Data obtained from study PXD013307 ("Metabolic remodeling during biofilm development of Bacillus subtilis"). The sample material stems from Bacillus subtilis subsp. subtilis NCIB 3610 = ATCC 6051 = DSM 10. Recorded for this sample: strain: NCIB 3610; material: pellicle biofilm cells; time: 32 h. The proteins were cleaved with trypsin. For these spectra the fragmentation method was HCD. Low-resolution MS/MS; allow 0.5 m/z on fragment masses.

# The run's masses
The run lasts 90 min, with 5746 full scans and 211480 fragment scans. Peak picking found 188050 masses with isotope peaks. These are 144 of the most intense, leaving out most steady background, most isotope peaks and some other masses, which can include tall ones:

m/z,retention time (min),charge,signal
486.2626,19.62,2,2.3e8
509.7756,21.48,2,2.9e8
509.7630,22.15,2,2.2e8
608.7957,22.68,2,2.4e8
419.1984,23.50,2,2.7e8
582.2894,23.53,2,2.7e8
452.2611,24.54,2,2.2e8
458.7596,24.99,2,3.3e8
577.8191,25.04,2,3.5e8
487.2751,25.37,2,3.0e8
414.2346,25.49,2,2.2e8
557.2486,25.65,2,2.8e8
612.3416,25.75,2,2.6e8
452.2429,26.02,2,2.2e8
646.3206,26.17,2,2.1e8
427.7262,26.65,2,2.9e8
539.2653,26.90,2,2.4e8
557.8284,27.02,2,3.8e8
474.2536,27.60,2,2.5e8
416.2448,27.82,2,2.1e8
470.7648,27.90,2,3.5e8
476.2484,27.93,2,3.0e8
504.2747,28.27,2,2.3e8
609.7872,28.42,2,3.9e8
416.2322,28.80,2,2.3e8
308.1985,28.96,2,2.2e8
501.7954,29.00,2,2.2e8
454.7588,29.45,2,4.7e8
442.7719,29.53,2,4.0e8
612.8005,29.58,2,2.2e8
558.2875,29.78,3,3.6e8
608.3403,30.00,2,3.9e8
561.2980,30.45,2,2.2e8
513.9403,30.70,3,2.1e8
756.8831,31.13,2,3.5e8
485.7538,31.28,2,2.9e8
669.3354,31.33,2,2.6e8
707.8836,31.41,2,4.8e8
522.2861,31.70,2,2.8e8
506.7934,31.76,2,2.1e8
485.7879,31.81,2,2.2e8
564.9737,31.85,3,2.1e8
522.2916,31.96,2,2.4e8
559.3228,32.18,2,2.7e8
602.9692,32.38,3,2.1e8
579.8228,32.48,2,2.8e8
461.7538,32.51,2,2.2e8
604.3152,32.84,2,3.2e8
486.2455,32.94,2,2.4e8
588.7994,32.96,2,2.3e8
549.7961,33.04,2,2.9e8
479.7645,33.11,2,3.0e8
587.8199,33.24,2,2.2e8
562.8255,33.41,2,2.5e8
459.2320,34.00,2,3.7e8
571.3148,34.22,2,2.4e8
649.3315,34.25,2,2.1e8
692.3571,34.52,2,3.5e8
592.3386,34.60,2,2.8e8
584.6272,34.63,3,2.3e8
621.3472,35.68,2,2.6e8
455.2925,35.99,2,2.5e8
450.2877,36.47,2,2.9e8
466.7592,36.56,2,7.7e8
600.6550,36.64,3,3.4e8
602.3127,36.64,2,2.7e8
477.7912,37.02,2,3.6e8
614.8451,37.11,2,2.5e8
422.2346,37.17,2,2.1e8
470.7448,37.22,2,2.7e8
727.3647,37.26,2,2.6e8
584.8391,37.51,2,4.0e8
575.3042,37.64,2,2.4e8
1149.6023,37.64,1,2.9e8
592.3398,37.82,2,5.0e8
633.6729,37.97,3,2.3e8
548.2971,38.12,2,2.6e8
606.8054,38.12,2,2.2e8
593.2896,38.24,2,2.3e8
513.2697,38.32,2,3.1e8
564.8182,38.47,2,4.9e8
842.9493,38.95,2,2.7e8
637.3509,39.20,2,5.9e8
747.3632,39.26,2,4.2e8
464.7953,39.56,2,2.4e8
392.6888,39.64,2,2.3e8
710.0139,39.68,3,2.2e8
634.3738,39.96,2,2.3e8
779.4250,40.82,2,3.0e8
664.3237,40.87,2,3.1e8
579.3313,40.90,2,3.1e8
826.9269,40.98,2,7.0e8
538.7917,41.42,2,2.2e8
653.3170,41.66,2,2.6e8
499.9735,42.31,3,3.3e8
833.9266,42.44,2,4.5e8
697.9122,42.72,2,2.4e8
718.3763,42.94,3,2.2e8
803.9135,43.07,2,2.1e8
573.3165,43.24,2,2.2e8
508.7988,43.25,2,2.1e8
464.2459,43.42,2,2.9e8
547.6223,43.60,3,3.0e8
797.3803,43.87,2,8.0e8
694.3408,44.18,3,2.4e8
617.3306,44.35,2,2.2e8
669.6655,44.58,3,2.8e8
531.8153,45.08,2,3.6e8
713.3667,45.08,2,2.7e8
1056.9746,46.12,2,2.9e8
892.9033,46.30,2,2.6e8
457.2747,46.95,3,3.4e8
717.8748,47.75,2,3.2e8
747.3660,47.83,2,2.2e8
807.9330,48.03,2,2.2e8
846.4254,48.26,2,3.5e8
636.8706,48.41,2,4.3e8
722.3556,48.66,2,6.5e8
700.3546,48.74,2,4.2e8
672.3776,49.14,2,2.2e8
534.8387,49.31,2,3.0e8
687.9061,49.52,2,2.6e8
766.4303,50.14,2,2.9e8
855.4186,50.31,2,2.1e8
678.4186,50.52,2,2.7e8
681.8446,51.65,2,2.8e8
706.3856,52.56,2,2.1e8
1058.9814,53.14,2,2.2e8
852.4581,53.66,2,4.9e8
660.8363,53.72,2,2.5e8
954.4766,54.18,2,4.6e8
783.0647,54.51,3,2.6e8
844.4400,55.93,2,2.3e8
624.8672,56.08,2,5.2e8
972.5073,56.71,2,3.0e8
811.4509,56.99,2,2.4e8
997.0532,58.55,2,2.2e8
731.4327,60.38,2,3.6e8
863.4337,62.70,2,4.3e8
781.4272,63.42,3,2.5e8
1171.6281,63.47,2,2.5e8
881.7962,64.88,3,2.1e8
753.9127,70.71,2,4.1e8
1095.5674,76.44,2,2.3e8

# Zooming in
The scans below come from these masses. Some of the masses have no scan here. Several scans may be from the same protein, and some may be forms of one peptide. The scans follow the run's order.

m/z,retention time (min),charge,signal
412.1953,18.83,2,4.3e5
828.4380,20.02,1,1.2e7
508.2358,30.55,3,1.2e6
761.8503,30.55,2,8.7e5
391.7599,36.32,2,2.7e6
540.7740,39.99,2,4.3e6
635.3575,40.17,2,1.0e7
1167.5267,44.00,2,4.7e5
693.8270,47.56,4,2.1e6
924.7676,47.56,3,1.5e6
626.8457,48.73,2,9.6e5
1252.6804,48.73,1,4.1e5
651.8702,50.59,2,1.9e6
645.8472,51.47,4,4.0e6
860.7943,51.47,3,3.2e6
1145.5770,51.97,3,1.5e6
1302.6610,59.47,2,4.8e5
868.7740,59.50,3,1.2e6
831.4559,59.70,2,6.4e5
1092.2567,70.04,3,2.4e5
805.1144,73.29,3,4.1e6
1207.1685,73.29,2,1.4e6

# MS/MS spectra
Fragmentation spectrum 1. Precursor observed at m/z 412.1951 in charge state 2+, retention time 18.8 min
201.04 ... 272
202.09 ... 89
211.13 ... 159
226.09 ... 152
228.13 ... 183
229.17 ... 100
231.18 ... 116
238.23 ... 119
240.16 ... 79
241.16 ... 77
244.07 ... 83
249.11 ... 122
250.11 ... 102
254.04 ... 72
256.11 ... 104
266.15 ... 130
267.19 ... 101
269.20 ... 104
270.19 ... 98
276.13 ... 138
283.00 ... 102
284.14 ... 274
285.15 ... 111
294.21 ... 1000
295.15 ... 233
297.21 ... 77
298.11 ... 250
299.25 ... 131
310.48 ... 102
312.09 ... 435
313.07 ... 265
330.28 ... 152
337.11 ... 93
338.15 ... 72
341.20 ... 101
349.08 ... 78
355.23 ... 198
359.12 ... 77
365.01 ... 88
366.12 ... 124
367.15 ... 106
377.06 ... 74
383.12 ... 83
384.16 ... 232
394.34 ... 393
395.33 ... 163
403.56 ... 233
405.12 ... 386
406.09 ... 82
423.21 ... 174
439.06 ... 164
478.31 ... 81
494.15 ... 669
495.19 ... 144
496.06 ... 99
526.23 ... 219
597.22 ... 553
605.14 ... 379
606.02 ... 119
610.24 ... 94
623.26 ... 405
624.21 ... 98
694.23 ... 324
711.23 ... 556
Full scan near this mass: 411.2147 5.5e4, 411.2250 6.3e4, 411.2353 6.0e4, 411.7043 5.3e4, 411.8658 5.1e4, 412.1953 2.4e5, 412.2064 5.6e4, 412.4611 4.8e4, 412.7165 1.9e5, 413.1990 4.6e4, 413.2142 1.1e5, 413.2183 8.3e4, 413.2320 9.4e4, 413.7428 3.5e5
Fragment matches: y2 at 294.21; y3 at 423.21; y4 at 494.15; y5 at 623.26; y6 at 694.23; b2 at 201.04; y2-H2O at 276.13; b4-H2O at 383.12; b3-H2O or y5++ at 312.09; y4 M+1 at 495.19; y5 M+1 at 624.21
Possible sequences:
1. EAEAEFK [98%]

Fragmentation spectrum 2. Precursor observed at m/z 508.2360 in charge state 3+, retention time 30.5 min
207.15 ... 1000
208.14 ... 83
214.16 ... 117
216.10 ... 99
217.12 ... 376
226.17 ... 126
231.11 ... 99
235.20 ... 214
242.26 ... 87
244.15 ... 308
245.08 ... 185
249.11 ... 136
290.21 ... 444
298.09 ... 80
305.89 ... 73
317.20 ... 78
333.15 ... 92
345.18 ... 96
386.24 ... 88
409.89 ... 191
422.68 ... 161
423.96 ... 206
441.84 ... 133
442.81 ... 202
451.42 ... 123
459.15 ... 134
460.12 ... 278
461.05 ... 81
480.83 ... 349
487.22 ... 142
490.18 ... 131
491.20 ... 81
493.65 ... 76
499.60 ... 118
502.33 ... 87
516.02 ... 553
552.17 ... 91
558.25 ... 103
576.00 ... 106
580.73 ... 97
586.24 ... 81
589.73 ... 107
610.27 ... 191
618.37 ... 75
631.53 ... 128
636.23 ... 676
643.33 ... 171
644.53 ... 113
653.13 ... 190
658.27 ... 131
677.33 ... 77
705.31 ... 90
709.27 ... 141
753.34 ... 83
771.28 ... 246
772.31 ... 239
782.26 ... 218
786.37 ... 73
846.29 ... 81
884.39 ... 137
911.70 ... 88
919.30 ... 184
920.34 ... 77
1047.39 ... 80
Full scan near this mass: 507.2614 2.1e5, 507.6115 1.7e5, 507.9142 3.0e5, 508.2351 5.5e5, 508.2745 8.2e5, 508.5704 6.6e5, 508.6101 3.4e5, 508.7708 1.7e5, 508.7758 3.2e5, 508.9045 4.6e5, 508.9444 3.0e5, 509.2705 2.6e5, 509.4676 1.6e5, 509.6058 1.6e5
Fragment matches: y2 at 290.21; y4 at 552.17; y5 at 653.13; y6 at 782.26; y7 at 919.30; y7++ at 460.12; y8 at 1047.39; y9++ at 580.73; b2 at 235.20; b2-H2O at 217.12; b3-H2O at 345.18; b4-NH3 at 459.15; b5-H2O at 586.24; a2 at 207.15; parent-H2O+++ at 502.33; y7 M+1 at 920.34
Possible sequences:
1. SFQIQHETFDDR [99%]

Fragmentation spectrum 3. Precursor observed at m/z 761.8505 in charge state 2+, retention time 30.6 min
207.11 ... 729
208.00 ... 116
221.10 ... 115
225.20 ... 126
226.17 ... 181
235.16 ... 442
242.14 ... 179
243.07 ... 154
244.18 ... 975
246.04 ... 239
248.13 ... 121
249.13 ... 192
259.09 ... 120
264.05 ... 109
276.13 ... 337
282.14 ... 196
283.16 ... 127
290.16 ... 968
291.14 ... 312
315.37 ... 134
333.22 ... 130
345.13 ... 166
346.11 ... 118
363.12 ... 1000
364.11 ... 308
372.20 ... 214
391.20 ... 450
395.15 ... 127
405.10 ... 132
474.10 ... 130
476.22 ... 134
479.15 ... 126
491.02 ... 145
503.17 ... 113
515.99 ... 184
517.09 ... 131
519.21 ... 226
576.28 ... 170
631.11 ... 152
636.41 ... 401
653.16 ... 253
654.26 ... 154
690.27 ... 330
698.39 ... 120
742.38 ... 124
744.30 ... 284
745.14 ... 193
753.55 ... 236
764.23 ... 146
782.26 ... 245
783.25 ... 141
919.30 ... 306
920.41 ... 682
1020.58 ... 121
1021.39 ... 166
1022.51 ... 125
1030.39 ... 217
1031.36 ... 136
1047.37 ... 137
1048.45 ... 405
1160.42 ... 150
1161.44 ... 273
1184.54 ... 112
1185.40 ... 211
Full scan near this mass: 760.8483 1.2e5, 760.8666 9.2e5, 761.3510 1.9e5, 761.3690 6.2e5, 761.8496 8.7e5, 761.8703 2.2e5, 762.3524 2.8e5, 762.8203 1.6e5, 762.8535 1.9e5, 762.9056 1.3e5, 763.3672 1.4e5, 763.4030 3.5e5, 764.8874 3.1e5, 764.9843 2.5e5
The same neutral mass as scan 2, at another charge and at about the same time. Recurring here: scan 2's b2, y2, y5, y6, y7 and y8.
Fragment matches: y2 at 290.16; y3 at 405.10; y5 at 653.16; y6 at 782.26; y7 at 919.30; y8 at 1047.37; y9 at 1160.42; b2 at 235.16; b3 at 363.12; b4 at 476.22; y6-H2O at 764.23; y8-NH3 at 1030.39; b3-H2O at 345.13; a2 at 207.11; a5 at 576.28; b3 M+1 at 364.11; y6 M+1 at 783.25; y8-NH3 M+1 at 1031.36
Possible sequences:
1. SFQIQHETFDDR [99%]

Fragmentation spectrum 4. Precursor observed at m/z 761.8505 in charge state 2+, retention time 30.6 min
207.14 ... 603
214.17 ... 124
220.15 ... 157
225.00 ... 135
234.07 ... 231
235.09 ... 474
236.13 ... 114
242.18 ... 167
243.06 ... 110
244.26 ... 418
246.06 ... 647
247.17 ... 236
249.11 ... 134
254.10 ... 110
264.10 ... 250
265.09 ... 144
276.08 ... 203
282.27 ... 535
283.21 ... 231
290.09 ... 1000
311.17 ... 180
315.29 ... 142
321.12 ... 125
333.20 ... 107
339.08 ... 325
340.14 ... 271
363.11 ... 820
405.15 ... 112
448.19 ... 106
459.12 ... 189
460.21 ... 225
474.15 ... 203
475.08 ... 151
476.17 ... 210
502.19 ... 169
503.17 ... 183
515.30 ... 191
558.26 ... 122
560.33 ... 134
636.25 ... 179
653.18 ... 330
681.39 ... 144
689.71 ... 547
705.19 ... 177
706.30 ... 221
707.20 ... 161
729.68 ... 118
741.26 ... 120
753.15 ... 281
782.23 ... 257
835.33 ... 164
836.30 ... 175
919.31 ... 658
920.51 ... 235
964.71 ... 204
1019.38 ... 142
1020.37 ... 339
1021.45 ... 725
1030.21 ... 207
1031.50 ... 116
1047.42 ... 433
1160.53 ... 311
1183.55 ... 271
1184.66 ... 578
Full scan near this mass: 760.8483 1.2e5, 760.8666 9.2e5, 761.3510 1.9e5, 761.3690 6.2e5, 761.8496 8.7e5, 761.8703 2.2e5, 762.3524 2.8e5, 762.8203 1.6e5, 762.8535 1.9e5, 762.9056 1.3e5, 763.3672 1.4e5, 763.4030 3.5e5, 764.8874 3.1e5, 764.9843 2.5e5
The same precursor as scan 3 and at about the same time. The peaks in common include that scan's b4, y2, y3, y5, y6, y7, y8 and y9.
Fragment matches: y2 at 290.09; y3 at 405.15; y5 at 653.18; y6 at 782.23; y7 at 919.31; y7++ at 460.21; y8 at 1047.42; y9 at 1160.53; b2 at 235.09; b3 at 363.11; b4 at 476.17; b6 at 741.26; y5-NH3 at 636.25; b4-NH3 at 459.12; a2 at 207.14; a4 at 448.19; y7 M+1 at 920.51
Possible sequences:
1. SFQIQHETFDDR [99%]

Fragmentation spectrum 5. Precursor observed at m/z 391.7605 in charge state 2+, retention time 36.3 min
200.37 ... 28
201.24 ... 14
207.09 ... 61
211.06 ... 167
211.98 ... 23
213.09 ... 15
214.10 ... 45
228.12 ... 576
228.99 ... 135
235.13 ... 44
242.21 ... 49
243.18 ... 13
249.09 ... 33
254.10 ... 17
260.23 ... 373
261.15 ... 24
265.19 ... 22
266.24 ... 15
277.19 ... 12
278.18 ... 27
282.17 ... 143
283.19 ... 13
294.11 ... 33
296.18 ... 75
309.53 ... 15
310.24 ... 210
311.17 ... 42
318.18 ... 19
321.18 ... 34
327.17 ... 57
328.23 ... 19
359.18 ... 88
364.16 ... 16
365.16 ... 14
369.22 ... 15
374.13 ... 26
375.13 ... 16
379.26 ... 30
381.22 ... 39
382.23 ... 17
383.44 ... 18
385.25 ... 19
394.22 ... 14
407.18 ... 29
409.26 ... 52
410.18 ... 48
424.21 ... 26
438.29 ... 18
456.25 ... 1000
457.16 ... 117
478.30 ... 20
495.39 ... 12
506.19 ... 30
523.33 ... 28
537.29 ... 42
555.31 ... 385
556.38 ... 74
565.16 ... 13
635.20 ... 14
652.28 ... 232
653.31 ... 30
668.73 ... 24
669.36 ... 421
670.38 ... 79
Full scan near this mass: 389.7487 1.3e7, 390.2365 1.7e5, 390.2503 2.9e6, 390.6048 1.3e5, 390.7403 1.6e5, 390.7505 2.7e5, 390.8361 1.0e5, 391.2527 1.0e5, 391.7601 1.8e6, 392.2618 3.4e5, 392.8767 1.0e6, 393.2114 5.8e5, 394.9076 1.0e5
Fragment matches: y2 at 260.23; y3 at 359.18; y4 at 456.25; y5 at 555.31; y5++ at 278.18; y6 at 669.36; b2 at 228.12; b3 at 327.17; b4 at 424.21; b5 at 523.33; y2-H2O at 242.21; y5-H2O at 537.29; y6-NH3 at 652.28; b2-NH3 at 211.06; b3-NH3 at 310.24; b4-NH3 at 407.18; b5-NH3 at 506.19; y4 M+1 at 457.16; y5 M+1 at 556.38; y6-NH3 M+1 at 653.31; y6 M+1 at 670.38
Possible sequences:
1. LNVPVIK [99%]

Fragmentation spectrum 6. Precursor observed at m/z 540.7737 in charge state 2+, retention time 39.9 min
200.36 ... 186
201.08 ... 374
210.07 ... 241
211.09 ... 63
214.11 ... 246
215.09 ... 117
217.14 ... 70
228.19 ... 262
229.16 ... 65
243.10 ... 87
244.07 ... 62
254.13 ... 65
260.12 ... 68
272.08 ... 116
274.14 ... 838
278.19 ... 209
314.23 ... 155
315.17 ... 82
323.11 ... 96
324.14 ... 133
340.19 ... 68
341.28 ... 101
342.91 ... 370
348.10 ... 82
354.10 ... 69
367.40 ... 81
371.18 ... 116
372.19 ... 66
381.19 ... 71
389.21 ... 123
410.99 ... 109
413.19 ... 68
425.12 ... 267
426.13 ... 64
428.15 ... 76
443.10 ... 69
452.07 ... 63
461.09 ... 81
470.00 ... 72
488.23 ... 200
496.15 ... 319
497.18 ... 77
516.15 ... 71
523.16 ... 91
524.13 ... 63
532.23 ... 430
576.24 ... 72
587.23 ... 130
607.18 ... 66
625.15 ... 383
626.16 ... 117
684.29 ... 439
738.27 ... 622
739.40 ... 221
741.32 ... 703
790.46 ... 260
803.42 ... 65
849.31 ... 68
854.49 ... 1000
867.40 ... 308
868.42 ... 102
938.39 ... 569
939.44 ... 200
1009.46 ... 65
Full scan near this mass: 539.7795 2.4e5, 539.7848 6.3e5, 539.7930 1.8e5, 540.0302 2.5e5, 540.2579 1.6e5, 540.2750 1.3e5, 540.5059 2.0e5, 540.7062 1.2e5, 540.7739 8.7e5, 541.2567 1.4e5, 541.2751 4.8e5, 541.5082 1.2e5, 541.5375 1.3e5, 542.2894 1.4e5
Fragment matches: y2 at 278.19; y3 at 425.12; y4 at 496.15; y5 at 625.15; y6 at 738.27; y7 at 867.40; y8 at 938.39; y9 at 1009.46; b3 at 214.11; b4 at 342.91; b8 at 803.42; y2-H2O at 260.12; y5-H2O at 607.18; y7-H2O at 849.31; a5 at 428.15; y3 M+1 at 426.13; y4 M+1 at 497.18; y5 M+1 at 626.16; y6 M+1 at 739.40; y7 M+1 at 868.42; y8 M+1 at 939.44
Possible sequences:
1. AAAEIEAFMK [99%]

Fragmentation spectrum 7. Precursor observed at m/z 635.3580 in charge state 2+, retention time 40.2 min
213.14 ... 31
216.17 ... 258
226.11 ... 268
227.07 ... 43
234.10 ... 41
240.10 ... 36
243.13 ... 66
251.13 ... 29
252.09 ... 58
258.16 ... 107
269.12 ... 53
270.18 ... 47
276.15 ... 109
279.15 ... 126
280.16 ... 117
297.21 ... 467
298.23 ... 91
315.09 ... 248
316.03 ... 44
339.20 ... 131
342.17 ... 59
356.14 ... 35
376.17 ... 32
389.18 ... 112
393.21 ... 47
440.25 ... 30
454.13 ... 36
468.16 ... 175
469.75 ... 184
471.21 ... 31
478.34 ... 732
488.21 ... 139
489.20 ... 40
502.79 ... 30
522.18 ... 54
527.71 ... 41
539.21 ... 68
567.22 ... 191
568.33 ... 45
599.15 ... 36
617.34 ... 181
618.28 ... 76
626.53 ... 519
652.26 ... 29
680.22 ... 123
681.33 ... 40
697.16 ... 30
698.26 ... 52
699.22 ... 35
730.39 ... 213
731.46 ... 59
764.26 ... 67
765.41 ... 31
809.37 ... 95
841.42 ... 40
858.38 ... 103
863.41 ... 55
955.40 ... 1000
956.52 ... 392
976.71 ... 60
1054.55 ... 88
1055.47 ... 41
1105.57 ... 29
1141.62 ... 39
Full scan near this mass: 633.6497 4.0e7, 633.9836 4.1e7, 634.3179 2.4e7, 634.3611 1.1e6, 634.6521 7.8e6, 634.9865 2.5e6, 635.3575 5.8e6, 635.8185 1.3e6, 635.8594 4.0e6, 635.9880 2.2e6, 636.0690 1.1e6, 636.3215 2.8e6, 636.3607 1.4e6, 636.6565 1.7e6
Fragment matches: y2 at 276.15; y3 at 389.18; y4 at 488.21; y5 at 617.34; y6 at 730.39; y7 at 858.38; y8 at 955.40; y8++ at 478.34; y9 at 1054.55; y9++ at 527.71; y10 at 1141.62; b2 at 216.17; b3 at 315.09; y2-H2O at 258.16; y4-NH3 at 471.21; y7-NH3 at 841.42; b3-H2O at 297.21; b5-H2O at 522.18; b7-H2O at 764.26; b8-H2O at 863.41; b10-H2O at 1105.57; parent-H2O++ at 626.53; y4 M+1 at 489.20; y5 M+1 at 618.28; y6 M+1 at 731.46; y8 M+1 at 956.52; y9 M+1 at 1055.47
Possible sequences:
1. QSVPQLEVLEK [99%]

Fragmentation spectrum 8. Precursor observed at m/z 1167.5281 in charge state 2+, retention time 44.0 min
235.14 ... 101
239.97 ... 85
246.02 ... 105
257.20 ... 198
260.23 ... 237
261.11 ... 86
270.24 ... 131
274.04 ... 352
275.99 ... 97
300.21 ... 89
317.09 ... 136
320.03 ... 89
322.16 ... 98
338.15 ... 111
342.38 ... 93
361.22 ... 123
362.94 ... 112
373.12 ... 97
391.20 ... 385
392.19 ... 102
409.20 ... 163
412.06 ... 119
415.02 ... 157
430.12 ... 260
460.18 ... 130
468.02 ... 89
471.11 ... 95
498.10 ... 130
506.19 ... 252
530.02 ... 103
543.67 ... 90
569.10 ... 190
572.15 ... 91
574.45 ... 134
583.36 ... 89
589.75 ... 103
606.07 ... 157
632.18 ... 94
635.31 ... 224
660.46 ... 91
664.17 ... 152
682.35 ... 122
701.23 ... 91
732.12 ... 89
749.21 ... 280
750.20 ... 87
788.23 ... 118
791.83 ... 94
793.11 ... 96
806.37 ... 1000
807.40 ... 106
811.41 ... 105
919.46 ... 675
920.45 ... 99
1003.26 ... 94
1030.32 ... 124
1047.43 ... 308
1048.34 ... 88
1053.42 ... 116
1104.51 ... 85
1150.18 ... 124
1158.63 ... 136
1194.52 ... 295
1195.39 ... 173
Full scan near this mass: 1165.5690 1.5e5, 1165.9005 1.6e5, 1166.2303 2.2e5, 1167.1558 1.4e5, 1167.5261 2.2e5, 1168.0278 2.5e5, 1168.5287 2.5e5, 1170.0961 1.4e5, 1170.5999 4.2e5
Fragment matches: y2 at 260.23; y3 at 391.20; y4 at 506.19; y5 at 635.31; y6 at 749.21; y7 at 806.37; y8 at 919.46; y9 at 1047.43; y10 at 1194.52; b2 at 274.04; b3 at 361.22; b6 at 682.35; b9 at 1053.42; b4-H2O at 430.12; b6-H2O at 664.17; a2 at 246.02; parent-H2O++ at 1158.63; y3 M+1 at 392.19; y6 M+1 at 750.20; y7 M+1 at 807.40; y8 M+1 at 920.45; y9 M+1 at 1048.34; y10 M+1 at 1195.39
Possible sequences:
1. LC(+57.02)SSYAQNESFQLGNEDMLK [99%]

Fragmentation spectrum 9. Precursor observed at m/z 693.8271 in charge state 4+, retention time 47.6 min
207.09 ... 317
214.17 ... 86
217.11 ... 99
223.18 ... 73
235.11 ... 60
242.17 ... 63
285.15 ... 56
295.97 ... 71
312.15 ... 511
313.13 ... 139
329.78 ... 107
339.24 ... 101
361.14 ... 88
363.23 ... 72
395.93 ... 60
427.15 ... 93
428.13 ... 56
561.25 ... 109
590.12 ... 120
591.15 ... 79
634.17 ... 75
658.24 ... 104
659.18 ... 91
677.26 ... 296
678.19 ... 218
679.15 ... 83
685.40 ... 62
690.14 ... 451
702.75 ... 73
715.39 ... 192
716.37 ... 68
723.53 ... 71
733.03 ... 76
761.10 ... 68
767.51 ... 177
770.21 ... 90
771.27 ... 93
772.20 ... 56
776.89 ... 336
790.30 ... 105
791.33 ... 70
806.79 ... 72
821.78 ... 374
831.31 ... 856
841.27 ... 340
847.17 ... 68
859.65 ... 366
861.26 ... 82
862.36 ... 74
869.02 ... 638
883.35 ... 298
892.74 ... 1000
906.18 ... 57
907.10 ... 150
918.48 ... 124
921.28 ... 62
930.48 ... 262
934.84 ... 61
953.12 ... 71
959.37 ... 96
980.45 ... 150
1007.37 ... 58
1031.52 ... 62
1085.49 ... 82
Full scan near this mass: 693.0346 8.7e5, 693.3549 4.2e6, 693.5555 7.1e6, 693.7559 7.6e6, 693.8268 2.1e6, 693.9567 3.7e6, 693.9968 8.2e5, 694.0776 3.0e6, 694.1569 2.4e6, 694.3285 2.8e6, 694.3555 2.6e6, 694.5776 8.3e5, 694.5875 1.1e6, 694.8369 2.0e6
Against scan 4, the neutral mass is about 1249.59 Da heavier. The peaks in common include scan 4's b2 and b3. Moved by the same mass, divided by the ion's charge: that scan's y7++ to 1085.49 (y18++ here).
Fragment matches: y3 at 361.14; y5 at 561.25; y6 at 658.24; y6++ at 329.78; y7 at 715.39; y13++ at 770.21; y18++ at 1085.49; b2 at 235.11; b3 at 363.23; b2-H2O at 217.11; a2 at 207.09; y7 M+1 at 716.37
Possible sequences:
1. SFQIQHETFDDRFC(+57.02)FVGPSLGER [90%]

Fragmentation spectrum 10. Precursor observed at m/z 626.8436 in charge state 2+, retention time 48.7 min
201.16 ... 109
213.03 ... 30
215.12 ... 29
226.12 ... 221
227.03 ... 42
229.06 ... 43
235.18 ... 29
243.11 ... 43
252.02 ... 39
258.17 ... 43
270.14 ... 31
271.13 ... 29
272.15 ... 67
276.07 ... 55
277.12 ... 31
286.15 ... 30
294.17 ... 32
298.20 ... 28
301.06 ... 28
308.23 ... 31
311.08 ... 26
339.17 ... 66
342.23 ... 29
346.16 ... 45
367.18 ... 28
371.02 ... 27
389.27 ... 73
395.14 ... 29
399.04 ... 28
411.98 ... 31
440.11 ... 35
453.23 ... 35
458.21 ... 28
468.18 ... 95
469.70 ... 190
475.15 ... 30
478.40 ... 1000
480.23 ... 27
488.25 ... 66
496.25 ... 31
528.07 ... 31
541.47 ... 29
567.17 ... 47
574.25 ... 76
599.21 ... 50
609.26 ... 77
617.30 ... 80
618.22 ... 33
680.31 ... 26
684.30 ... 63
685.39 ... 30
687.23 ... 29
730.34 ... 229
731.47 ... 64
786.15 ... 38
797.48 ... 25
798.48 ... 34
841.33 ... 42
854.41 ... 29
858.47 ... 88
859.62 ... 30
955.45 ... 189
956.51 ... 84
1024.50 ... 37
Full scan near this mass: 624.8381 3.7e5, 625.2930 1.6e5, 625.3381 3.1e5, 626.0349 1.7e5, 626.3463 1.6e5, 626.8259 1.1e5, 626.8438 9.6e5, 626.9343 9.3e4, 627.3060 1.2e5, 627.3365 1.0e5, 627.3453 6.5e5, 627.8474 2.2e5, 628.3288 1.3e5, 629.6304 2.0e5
Relative to scan 7, this peptide measures about 17.03 Da lighter. Shared peaks include scan 7's y2, y3, y4, y5, y6, y7, y8 and y8++. Shifted by that mass: scan 7's b3 to 298.20.
Fragment matches: y2 at 276.07; y3 at 389.27; y4 at 488.25; y5 at 617.30; y6 at 730.34; y7 at 858.47; y8 at 955.45; y8++ at 478.40; b3 at 298.20; b4 at 395.14; y2-H2O at 258.17; y5-H2O at 599.21; a3 at 270.14; a4 at 367.18; y8-H2O++ or y8-NH3++ at 469.70; y6 M+1 at 731.47; y7 M+1 at 859.62; y8 M+1 at 956.51
Possible sequences:
1. (-17.03)-QSVPQLEVLEK [99%]

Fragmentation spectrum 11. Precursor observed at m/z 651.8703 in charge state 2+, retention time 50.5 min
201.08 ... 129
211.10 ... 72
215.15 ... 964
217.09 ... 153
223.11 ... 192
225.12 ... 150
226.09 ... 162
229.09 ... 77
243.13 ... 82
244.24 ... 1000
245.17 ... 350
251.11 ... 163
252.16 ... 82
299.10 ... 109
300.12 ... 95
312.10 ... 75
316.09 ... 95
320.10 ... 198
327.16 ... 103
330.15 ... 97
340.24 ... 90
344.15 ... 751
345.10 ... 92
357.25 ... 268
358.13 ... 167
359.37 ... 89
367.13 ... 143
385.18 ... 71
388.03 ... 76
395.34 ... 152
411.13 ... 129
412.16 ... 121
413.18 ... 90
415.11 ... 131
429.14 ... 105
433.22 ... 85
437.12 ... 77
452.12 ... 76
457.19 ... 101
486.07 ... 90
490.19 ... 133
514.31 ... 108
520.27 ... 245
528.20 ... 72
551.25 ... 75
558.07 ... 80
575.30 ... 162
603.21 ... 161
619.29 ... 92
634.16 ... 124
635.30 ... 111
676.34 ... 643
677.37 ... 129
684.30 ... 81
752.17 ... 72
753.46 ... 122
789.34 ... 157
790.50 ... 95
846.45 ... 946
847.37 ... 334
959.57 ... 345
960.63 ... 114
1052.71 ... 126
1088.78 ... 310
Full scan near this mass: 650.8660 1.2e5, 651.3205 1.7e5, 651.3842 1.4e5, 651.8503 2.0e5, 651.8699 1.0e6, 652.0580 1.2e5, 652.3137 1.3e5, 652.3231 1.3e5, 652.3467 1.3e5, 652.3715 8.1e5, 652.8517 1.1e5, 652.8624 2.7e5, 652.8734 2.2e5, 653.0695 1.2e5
Fragment matches: y2 at 244.24; y3 at 357.25; y4 at 520.27; y5 at 619.29; y6 at 676.34; y7 at 789.34; y7++ at 395.34; y8 at 846.45; y9 at 959.57; y10 at 1088.78; b2 at 215.15; b3 at 344.15; b4 at 457.19; b5 at 514.31; b7 at 684.30; y2-H2O at 226.09; y3-NH3 at 340.24; a3 at 316.09; a4 at 429.14; y6 M+1 at 677.37; y7 M+1 at 790.50; y8 M+1 at 847.37; y9 M+1 at 960.63
Possible sequences:
1. VDELGLGVYLPK [99%]

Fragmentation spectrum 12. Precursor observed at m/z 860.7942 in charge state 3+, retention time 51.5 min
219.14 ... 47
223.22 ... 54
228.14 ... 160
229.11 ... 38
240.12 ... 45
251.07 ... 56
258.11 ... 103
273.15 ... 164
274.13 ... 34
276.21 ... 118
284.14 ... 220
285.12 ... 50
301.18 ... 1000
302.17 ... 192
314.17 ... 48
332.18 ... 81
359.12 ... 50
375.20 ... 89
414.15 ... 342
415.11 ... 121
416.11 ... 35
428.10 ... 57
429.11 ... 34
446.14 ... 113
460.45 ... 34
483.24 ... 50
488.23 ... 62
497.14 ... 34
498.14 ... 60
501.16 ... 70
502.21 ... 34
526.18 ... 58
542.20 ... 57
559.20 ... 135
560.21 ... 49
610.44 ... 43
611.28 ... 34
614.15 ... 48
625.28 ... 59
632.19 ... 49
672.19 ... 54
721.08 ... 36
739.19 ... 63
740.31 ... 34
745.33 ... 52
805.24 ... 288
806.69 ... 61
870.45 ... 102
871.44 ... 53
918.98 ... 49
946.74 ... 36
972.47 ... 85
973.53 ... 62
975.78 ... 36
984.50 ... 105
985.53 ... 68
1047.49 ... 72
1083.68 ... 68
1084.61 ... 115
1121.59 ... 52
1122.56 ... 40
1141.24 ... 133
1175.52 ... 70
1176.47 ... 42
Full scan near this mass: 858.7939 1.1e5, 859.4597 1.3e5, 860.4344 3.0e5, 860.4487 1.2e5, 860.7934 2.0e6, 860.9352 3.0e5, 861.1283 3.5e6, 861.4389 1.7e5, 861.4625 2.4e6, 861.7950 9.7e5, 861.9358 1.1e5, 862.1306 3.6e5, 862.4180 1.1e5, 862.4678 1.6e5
Fragment matches: y2 at 276.21; y3 at 375.20; y4 at 488.23; y5 at 559.20; y8 at 870.45; y9 at 984.50; y10 at 1083.68; y13++ at 721.08; y15++ at 805.24; b2 at 301.18; b3 at 414.15; b4 at 501.16; b4++ at 251.07; b5 at 632.19; b6 at 745.33; b8 at 972.47; y2-H2O at 258.11; b4-H2O at 483.24; a2 at 273.15; b3 M+1 at 415.11; y5 M+1 at 560.21; y8 M+1 at 871.44; b8 M+1 at 973.53; y9 M+1 at 985.53
Possible sequences:
1. YHISMINIPAYGHVNPTLALVEK [99%]

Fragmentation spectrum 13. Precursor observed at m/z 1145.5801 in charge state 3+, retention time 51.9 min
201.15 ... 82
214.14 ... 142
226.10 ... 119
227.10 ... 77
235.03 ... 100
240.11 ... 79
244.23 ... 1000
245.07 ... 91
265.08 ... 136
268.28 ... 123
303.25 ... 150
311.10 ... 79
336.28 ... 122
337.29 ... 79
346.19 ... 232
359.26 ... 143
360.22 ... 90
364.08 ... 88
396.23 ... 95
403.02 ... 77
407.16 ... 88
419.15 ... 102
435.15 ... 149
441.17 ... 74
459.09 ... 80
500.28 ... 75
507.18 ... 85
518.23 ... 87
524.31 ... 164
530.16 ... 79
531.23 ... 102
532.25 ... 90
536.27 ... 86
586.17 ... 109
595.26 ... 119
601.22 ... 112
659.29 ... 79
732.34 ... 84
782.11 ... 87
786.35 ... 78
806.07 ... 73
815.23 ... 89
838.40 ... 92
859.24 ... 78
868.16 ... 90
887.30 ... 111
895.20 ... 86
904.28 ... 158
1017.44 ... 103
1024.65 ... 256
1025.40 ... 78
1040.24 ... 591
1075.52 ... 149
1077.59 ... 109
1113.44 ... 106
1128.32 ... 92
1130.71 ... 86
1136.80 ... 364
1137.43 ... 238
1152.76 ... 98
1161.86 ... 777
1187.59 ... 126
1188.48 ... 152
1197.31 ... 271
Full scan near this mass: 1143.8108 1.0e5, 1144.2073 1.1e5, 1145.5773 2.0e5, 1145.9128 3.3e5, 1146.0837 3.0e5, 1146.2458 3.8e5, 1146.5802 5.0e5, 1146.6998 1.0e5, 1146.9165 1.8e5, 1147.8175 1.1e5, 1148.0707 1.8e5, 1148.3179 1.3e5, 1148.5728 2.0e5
Fragment matches: y2 at 244.23; y3 at 359.26; y5 at 586.17; y7 at 786.35; y9 at 1024.65; y10 at 1187.59; y20++ at 1077.59; y22++ at 1161.86; b2 at 201.15; b3 at 364.08; b4 at 435.15; b5 at 536.27; y2-H2O at 226.10; b3-H2O at 346.19; b5-H2O at 518.23; a3 at 336.28; b10 or y21++ at 1113.44; y23++ or b23-H2O++ at 1197.31
Possible sequences:
1. VTYATTEEFAPAVQQAGGEALIYHTSLNIDPK [45%]
2. VTYATTEEFAPAVQQAGGEALLYHTSLNIDPK [45%]
Mass alone cannot separate the I and L versions.

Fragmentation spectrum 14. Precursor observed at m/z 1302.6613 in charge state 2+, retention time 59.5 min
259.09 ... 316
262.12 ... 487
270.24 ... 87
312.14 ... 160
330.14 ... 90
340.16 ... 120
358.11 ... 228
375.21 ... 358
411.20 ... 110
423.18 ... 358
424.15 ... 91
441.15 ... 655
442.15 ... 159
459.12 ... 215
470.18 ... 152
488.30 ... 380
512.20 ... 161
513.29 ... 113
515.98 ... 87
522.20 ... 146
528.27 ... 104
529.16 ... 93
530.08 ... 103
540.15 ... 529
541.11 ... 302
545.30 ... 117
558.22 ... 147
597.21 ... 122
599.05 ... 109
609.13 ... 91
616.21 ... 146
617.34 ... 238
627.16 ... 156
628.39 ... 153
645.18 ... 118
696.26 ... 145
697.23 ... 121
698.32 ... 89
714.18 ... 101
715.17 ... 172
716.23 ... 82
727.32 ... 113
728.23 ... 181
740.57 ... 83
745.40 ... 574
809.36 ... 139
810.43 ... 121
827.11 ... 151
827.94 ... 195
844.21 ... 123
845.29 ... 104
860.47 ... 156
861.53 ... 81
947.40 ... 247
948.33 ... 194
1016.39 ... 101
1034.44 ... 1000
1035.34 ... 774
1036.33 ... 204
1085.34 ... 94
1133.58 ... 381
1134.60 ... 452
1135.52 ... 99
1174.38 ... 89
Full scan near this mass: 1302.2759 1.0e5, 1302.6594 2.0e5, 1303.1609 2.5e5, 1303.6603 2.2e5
Fragment matches: y2 at 262.12; y3 at 375.21; y4 at 488.30; y5 at 617.34; y6 at 745.40; y7 at 860.47; y8 at 947.40; y9 at 1034.44; y10 at 1133.58; b2 at 259.09; b3 at 358.11; b4 at 459.12; b5 at 558.22; b6 at 645.18; b3-H2O at 340.16; b4-H2O at 441.15; b5-H2O at 540.15; a3 at 330.14; b4-H2O M+1 at 442.15; y7 M+1 at 861.53; y9 M+1 at 1035.34
Possible sequences:
1. EEVTVSSLQEAVQAVSSDQELLSR [99%]

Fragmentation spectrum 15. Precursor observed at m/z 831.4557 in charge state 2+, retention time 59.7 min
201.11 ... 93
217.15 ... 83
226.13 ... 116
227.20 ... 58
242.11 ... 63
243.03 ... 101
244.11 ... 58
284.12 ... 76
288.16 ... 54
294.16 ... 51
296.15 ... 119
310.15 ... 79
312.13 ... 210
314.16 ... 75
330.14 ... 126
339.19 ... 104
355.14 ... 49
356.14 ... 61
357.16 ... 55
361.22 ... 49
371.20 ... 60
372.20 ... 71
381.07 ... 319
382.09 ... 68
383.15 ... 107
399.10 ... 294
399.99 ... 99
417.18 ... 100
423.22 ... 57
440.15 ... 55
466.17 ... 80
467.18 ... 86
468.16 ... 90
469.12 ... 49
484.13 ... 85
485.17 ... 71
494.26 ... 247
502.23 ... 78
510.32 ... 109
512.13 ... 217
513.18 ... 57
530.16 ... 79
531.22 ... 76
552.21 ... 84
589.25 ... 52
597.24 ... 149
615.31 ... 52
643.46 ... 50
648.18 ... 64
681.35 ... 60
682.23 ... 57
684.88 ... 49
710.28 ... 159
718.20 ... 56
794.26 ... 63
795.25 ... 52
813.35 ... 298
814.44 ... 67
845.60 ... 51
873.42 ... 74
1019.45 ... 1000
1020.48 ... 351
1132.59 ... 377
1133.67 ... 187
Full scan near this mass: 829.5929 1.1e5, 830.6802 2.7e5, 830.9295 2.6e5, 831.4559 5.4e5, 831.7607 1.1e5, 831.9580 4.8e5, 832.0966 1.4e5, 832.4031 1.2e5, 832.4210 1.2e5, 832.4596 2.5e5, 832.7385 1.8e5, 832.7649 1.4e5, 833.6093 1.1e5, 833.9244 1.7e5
Fragment matches: y2 at 310.15; y3 at 423.22; y4 at 552.21; y5 at 681.35; y6 at 794.26; y8 at 1019.45; y8++ at 510.32; y9 at 1132.59; b2 at 217.15; b3 at 330.14; b4 at 417.18; b5 at 530.16; b6 at 643.46; b3-H2O at 312.13; b4-H2O at 399.10; b5-H2O at 512.13; a5 at 502.23; a6 at 615.31; b4-H2O M+1 at 399.99; b5-H2O M+1 at 513.18; y8 M+1 at 1020.48; y9 M+1 at 1133.67
Possible sequences:
1. ESLSILPQLEELYK [99%]

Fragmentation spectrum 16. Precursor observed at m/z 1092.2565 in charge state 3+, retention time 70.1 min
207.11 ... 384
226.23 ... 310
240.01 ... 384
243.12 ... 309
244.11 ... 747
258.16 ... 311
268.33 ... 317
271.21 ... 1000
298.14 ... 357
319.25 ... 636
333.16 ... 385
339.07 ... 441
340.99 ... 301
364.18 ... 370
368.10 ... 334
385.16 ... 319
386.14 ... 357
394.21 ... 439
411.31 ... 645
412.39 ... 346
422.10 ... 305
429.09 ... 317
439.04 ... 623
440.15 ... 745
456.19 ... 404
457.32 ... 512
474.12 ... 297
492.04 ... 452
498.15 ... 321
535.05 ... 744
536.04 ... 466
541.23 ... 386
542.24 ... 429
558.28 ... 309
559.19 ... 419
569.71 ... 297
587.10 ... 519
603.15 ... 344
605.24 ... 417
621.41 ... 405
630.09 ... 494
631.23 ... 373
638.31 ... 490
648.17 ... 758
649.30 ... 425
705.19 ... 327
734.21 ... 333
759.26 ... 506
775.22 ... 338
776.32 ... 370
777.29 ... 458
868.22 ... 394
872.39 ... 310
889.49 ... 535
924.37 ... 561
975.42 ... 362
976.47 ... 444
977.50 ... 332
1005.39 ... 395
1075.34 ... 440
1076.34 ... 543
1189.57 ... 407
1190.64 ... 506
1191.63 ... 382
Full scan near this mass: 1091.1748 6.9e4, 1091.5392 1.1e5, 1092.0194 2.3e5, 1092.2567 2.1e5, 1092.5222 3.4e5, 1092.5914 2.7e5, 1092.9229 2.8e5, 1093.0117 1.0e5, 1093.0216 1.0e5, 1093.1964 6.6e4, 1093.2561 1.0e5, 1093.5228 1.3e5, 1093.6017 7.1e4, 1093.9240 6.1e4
Fragment matches: y2 at 244.11; y5 at 621.41; b5 at 605.24; b8 at 975.42; b16++ at 924.37; a2 at 207.11; b6 or y6 at 734.21
Possible sequences:
1. AYLEQEKLPAVSFEQLAVPEALNIVFMPK [90%]

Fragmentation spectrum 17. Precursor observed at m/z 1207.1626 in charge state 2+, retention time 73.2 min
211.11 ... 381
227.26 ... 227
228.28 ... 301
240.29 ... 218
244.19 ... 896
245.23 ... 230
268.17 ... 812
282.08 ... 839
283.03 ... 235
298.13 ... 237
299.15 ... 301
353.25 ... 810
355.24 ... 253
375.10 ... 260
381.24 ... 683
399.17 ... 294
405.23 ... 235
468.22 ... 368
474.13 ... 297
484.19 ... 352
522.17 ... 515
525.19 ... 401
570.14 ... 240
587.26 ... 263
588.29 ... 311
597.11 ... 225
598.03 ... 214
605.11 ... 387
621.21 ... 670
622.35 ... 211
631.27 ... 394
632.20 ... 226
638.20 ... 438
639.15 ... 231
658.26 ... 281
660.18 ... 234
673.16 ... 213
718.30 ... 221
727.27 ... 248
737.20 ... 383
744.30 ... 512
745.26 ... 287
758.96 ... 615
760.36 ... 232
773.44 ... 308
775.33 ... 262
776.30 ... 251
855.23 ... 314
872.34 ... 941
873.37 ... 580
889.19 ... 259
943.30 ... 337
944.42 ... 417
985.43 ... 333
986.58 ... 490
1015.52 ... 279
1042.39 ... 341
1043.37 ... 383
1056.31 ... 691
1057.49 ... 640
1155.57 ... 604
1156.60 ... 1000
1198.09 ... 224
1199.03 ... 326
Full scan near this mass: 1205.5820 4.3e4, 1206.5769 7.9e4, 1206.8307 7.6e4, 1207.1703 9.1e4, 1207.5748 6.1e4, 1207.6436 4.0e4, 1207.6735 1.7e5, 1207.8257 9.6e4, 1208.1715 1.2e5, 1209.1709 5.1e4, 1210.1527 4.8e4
Fragment matches: y2 at 244.19; y3 at 375.10; y4 at 522.17; y5 at 621.21; b2 at 211.11; b3 at 282.08; b4 at 381.24; b5 at 468.22; b7 at 744.30; b8 at 872.34; b9 at 985.43; b11 at 1155.57; y9-NH3 at 1015.52; b6-H2O at 597.11; b7-NH3 at 727.27; a6 at 587.26; parent-H2O++ at 1198.09; y5 M+1 at 622.35; b7 M+1 at 745.26; b8 M+1 at 873.37
Possible sequences:
1. LPAVSFEQLAVPEALNIVFMPK [99%]

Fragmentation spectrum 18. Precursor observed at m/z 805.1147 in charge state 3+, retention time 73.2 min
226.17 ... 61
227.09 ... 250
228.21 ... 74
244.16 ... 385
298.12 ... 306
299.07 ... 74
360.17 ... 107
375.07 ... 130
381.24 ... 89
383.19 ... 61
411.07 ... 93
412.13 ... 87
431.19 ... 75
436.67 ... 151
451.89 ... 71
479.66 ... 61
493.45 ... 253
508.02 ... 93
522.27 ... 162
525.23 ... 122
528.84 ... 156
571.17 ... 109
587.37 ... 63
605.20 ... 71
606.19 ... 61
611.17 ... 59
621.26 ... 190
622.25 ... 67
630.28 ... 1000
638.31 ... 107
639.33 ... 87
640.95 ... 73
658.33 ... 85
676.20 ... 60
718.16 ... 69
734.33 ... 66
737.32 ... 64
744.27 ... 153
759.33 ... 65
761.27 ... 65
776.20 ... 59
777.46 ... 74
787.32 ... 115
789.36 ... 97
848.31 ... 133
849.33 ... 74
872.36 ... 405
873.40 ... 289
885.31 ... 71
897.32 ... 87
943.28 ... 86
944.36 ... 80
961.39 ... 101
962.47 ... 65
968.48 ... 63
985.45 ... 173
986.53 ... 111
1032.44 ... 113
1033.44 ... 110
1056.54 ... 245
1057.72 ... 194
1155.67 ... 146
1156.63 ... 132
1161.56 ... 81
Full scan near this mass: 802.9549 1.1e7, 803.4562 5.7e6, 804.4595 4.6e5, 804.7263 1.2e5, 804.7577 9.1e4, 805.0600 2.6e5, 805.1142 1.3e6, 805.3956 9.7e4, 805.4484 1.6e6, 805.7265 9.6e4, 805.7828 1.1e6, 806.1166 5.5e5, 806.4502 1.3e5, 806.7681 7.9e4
Same neutral mass as scan 17, at another charge and at about the same time. Recurring here: that scan's b7, b8, b9, b11, y2, y3, y4 and y5.
Fragment matches: y2 at 244.16; y3 at 375.07; y4 at 522.27; y5 at 621.26; y6 at 734.33; y7 at 848.31; y8 at 961.39; y9 at 1032.44; y10 at 1161.56; y11++ at 630.28; b4 at 381.24; b7 at 744.27; b8 at 872.36; b9 at 985.45; b10 at 1056.54; b11 at 1155.67; b17++ at 897.32; y2-H2O at 226.17; y2-NH3 at 227.09; b9-NH3 at 968.48; a6 at 587.37; y5 M+1 at 622.25; y7 M+1 at 849.33; b8 M+1 at 873.40; y8 M+1 at 962.47; b9 M+1 at 986.53; b10 M+1 at 1057.72; b11 M+1 at 1156.63
Possible sequences:
1. LPAVSFEQLAVPEALNIVFMPK [99%]

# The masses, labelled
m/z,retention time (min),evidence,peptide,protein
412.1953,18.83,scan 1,EAEAEFK,yjiC
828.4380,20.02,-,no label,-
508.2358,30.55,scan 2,SFQIQHETFDDR,yjiC
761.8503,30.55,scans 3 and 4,SFQIQHETFDDR,yjiC
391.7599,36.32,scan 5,LNVPVIK,yjiC
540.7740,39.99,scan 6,AAAEIEAFMK,yjiC
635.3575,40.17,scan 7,QSVPQLEVLEK,yjiC
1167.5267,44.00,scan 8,LC(+57.02)SSYAQNESFQLGNEDMLK,yjiC
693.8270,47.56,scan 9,SFQIQHETFDDRFC(+57.02)FVGPSLGER,yjiC
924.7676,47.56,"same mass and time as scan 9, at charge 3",SFQIQHETFDDRFC(+57.02)FVGPSLGER,yjiC
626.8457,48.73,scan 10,(-17.03)-QSVPQLEVLEK,yjiC
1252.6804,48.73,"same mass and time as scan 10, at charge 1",(-17.03)-QSVPQLEVLEK,yjiC
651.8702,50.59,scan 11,VDELGLGVYLPK,yjiC
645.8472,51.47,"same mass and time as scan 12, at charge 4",YHISMINIPAYGHVNPTLALVEK,yjiC
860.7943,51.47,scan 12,YHISMINIPAYGHVNPTLALVEK,yjiC
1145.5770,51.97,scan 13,VTYATTEEFAPAVQQAGGEALIYHTSLNIDPK (I or L uncertain),yjiC
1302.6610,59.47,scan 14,EEVTVSSLQEAVQAVSSDQELLSR,yjiC
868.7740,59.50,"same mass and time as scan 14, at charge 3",EEVTVSSLQEAVQAVSSDQELLSR,yjiC
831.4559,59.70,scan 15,ESLSILPQLEELYK,yjiC
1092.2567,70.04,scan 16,AYLEQEKLPAVSFEQLAVPEALNIVFMPK,yjiC
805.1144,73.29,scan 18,LPAVSFEQLAVPEALNIVFMPK,yjiC
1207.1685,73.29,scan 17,LPAVSFEQLAVPEALNIVFMPK,yjiC

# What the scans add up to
- Scans 1, 2, 3, 4, 5, 6, 7, 8, 9, 10, 11, 12, 13, 14, 15, 16, 17 and 18: 14 peptides of NDP-glycosyltransferase YjiC (yjiC, O34539). These scans cover residues 4-26, 34-65, 83-96, 119-145, 149-207, 276-286, 325-360 and 377-386 of its 392 residues.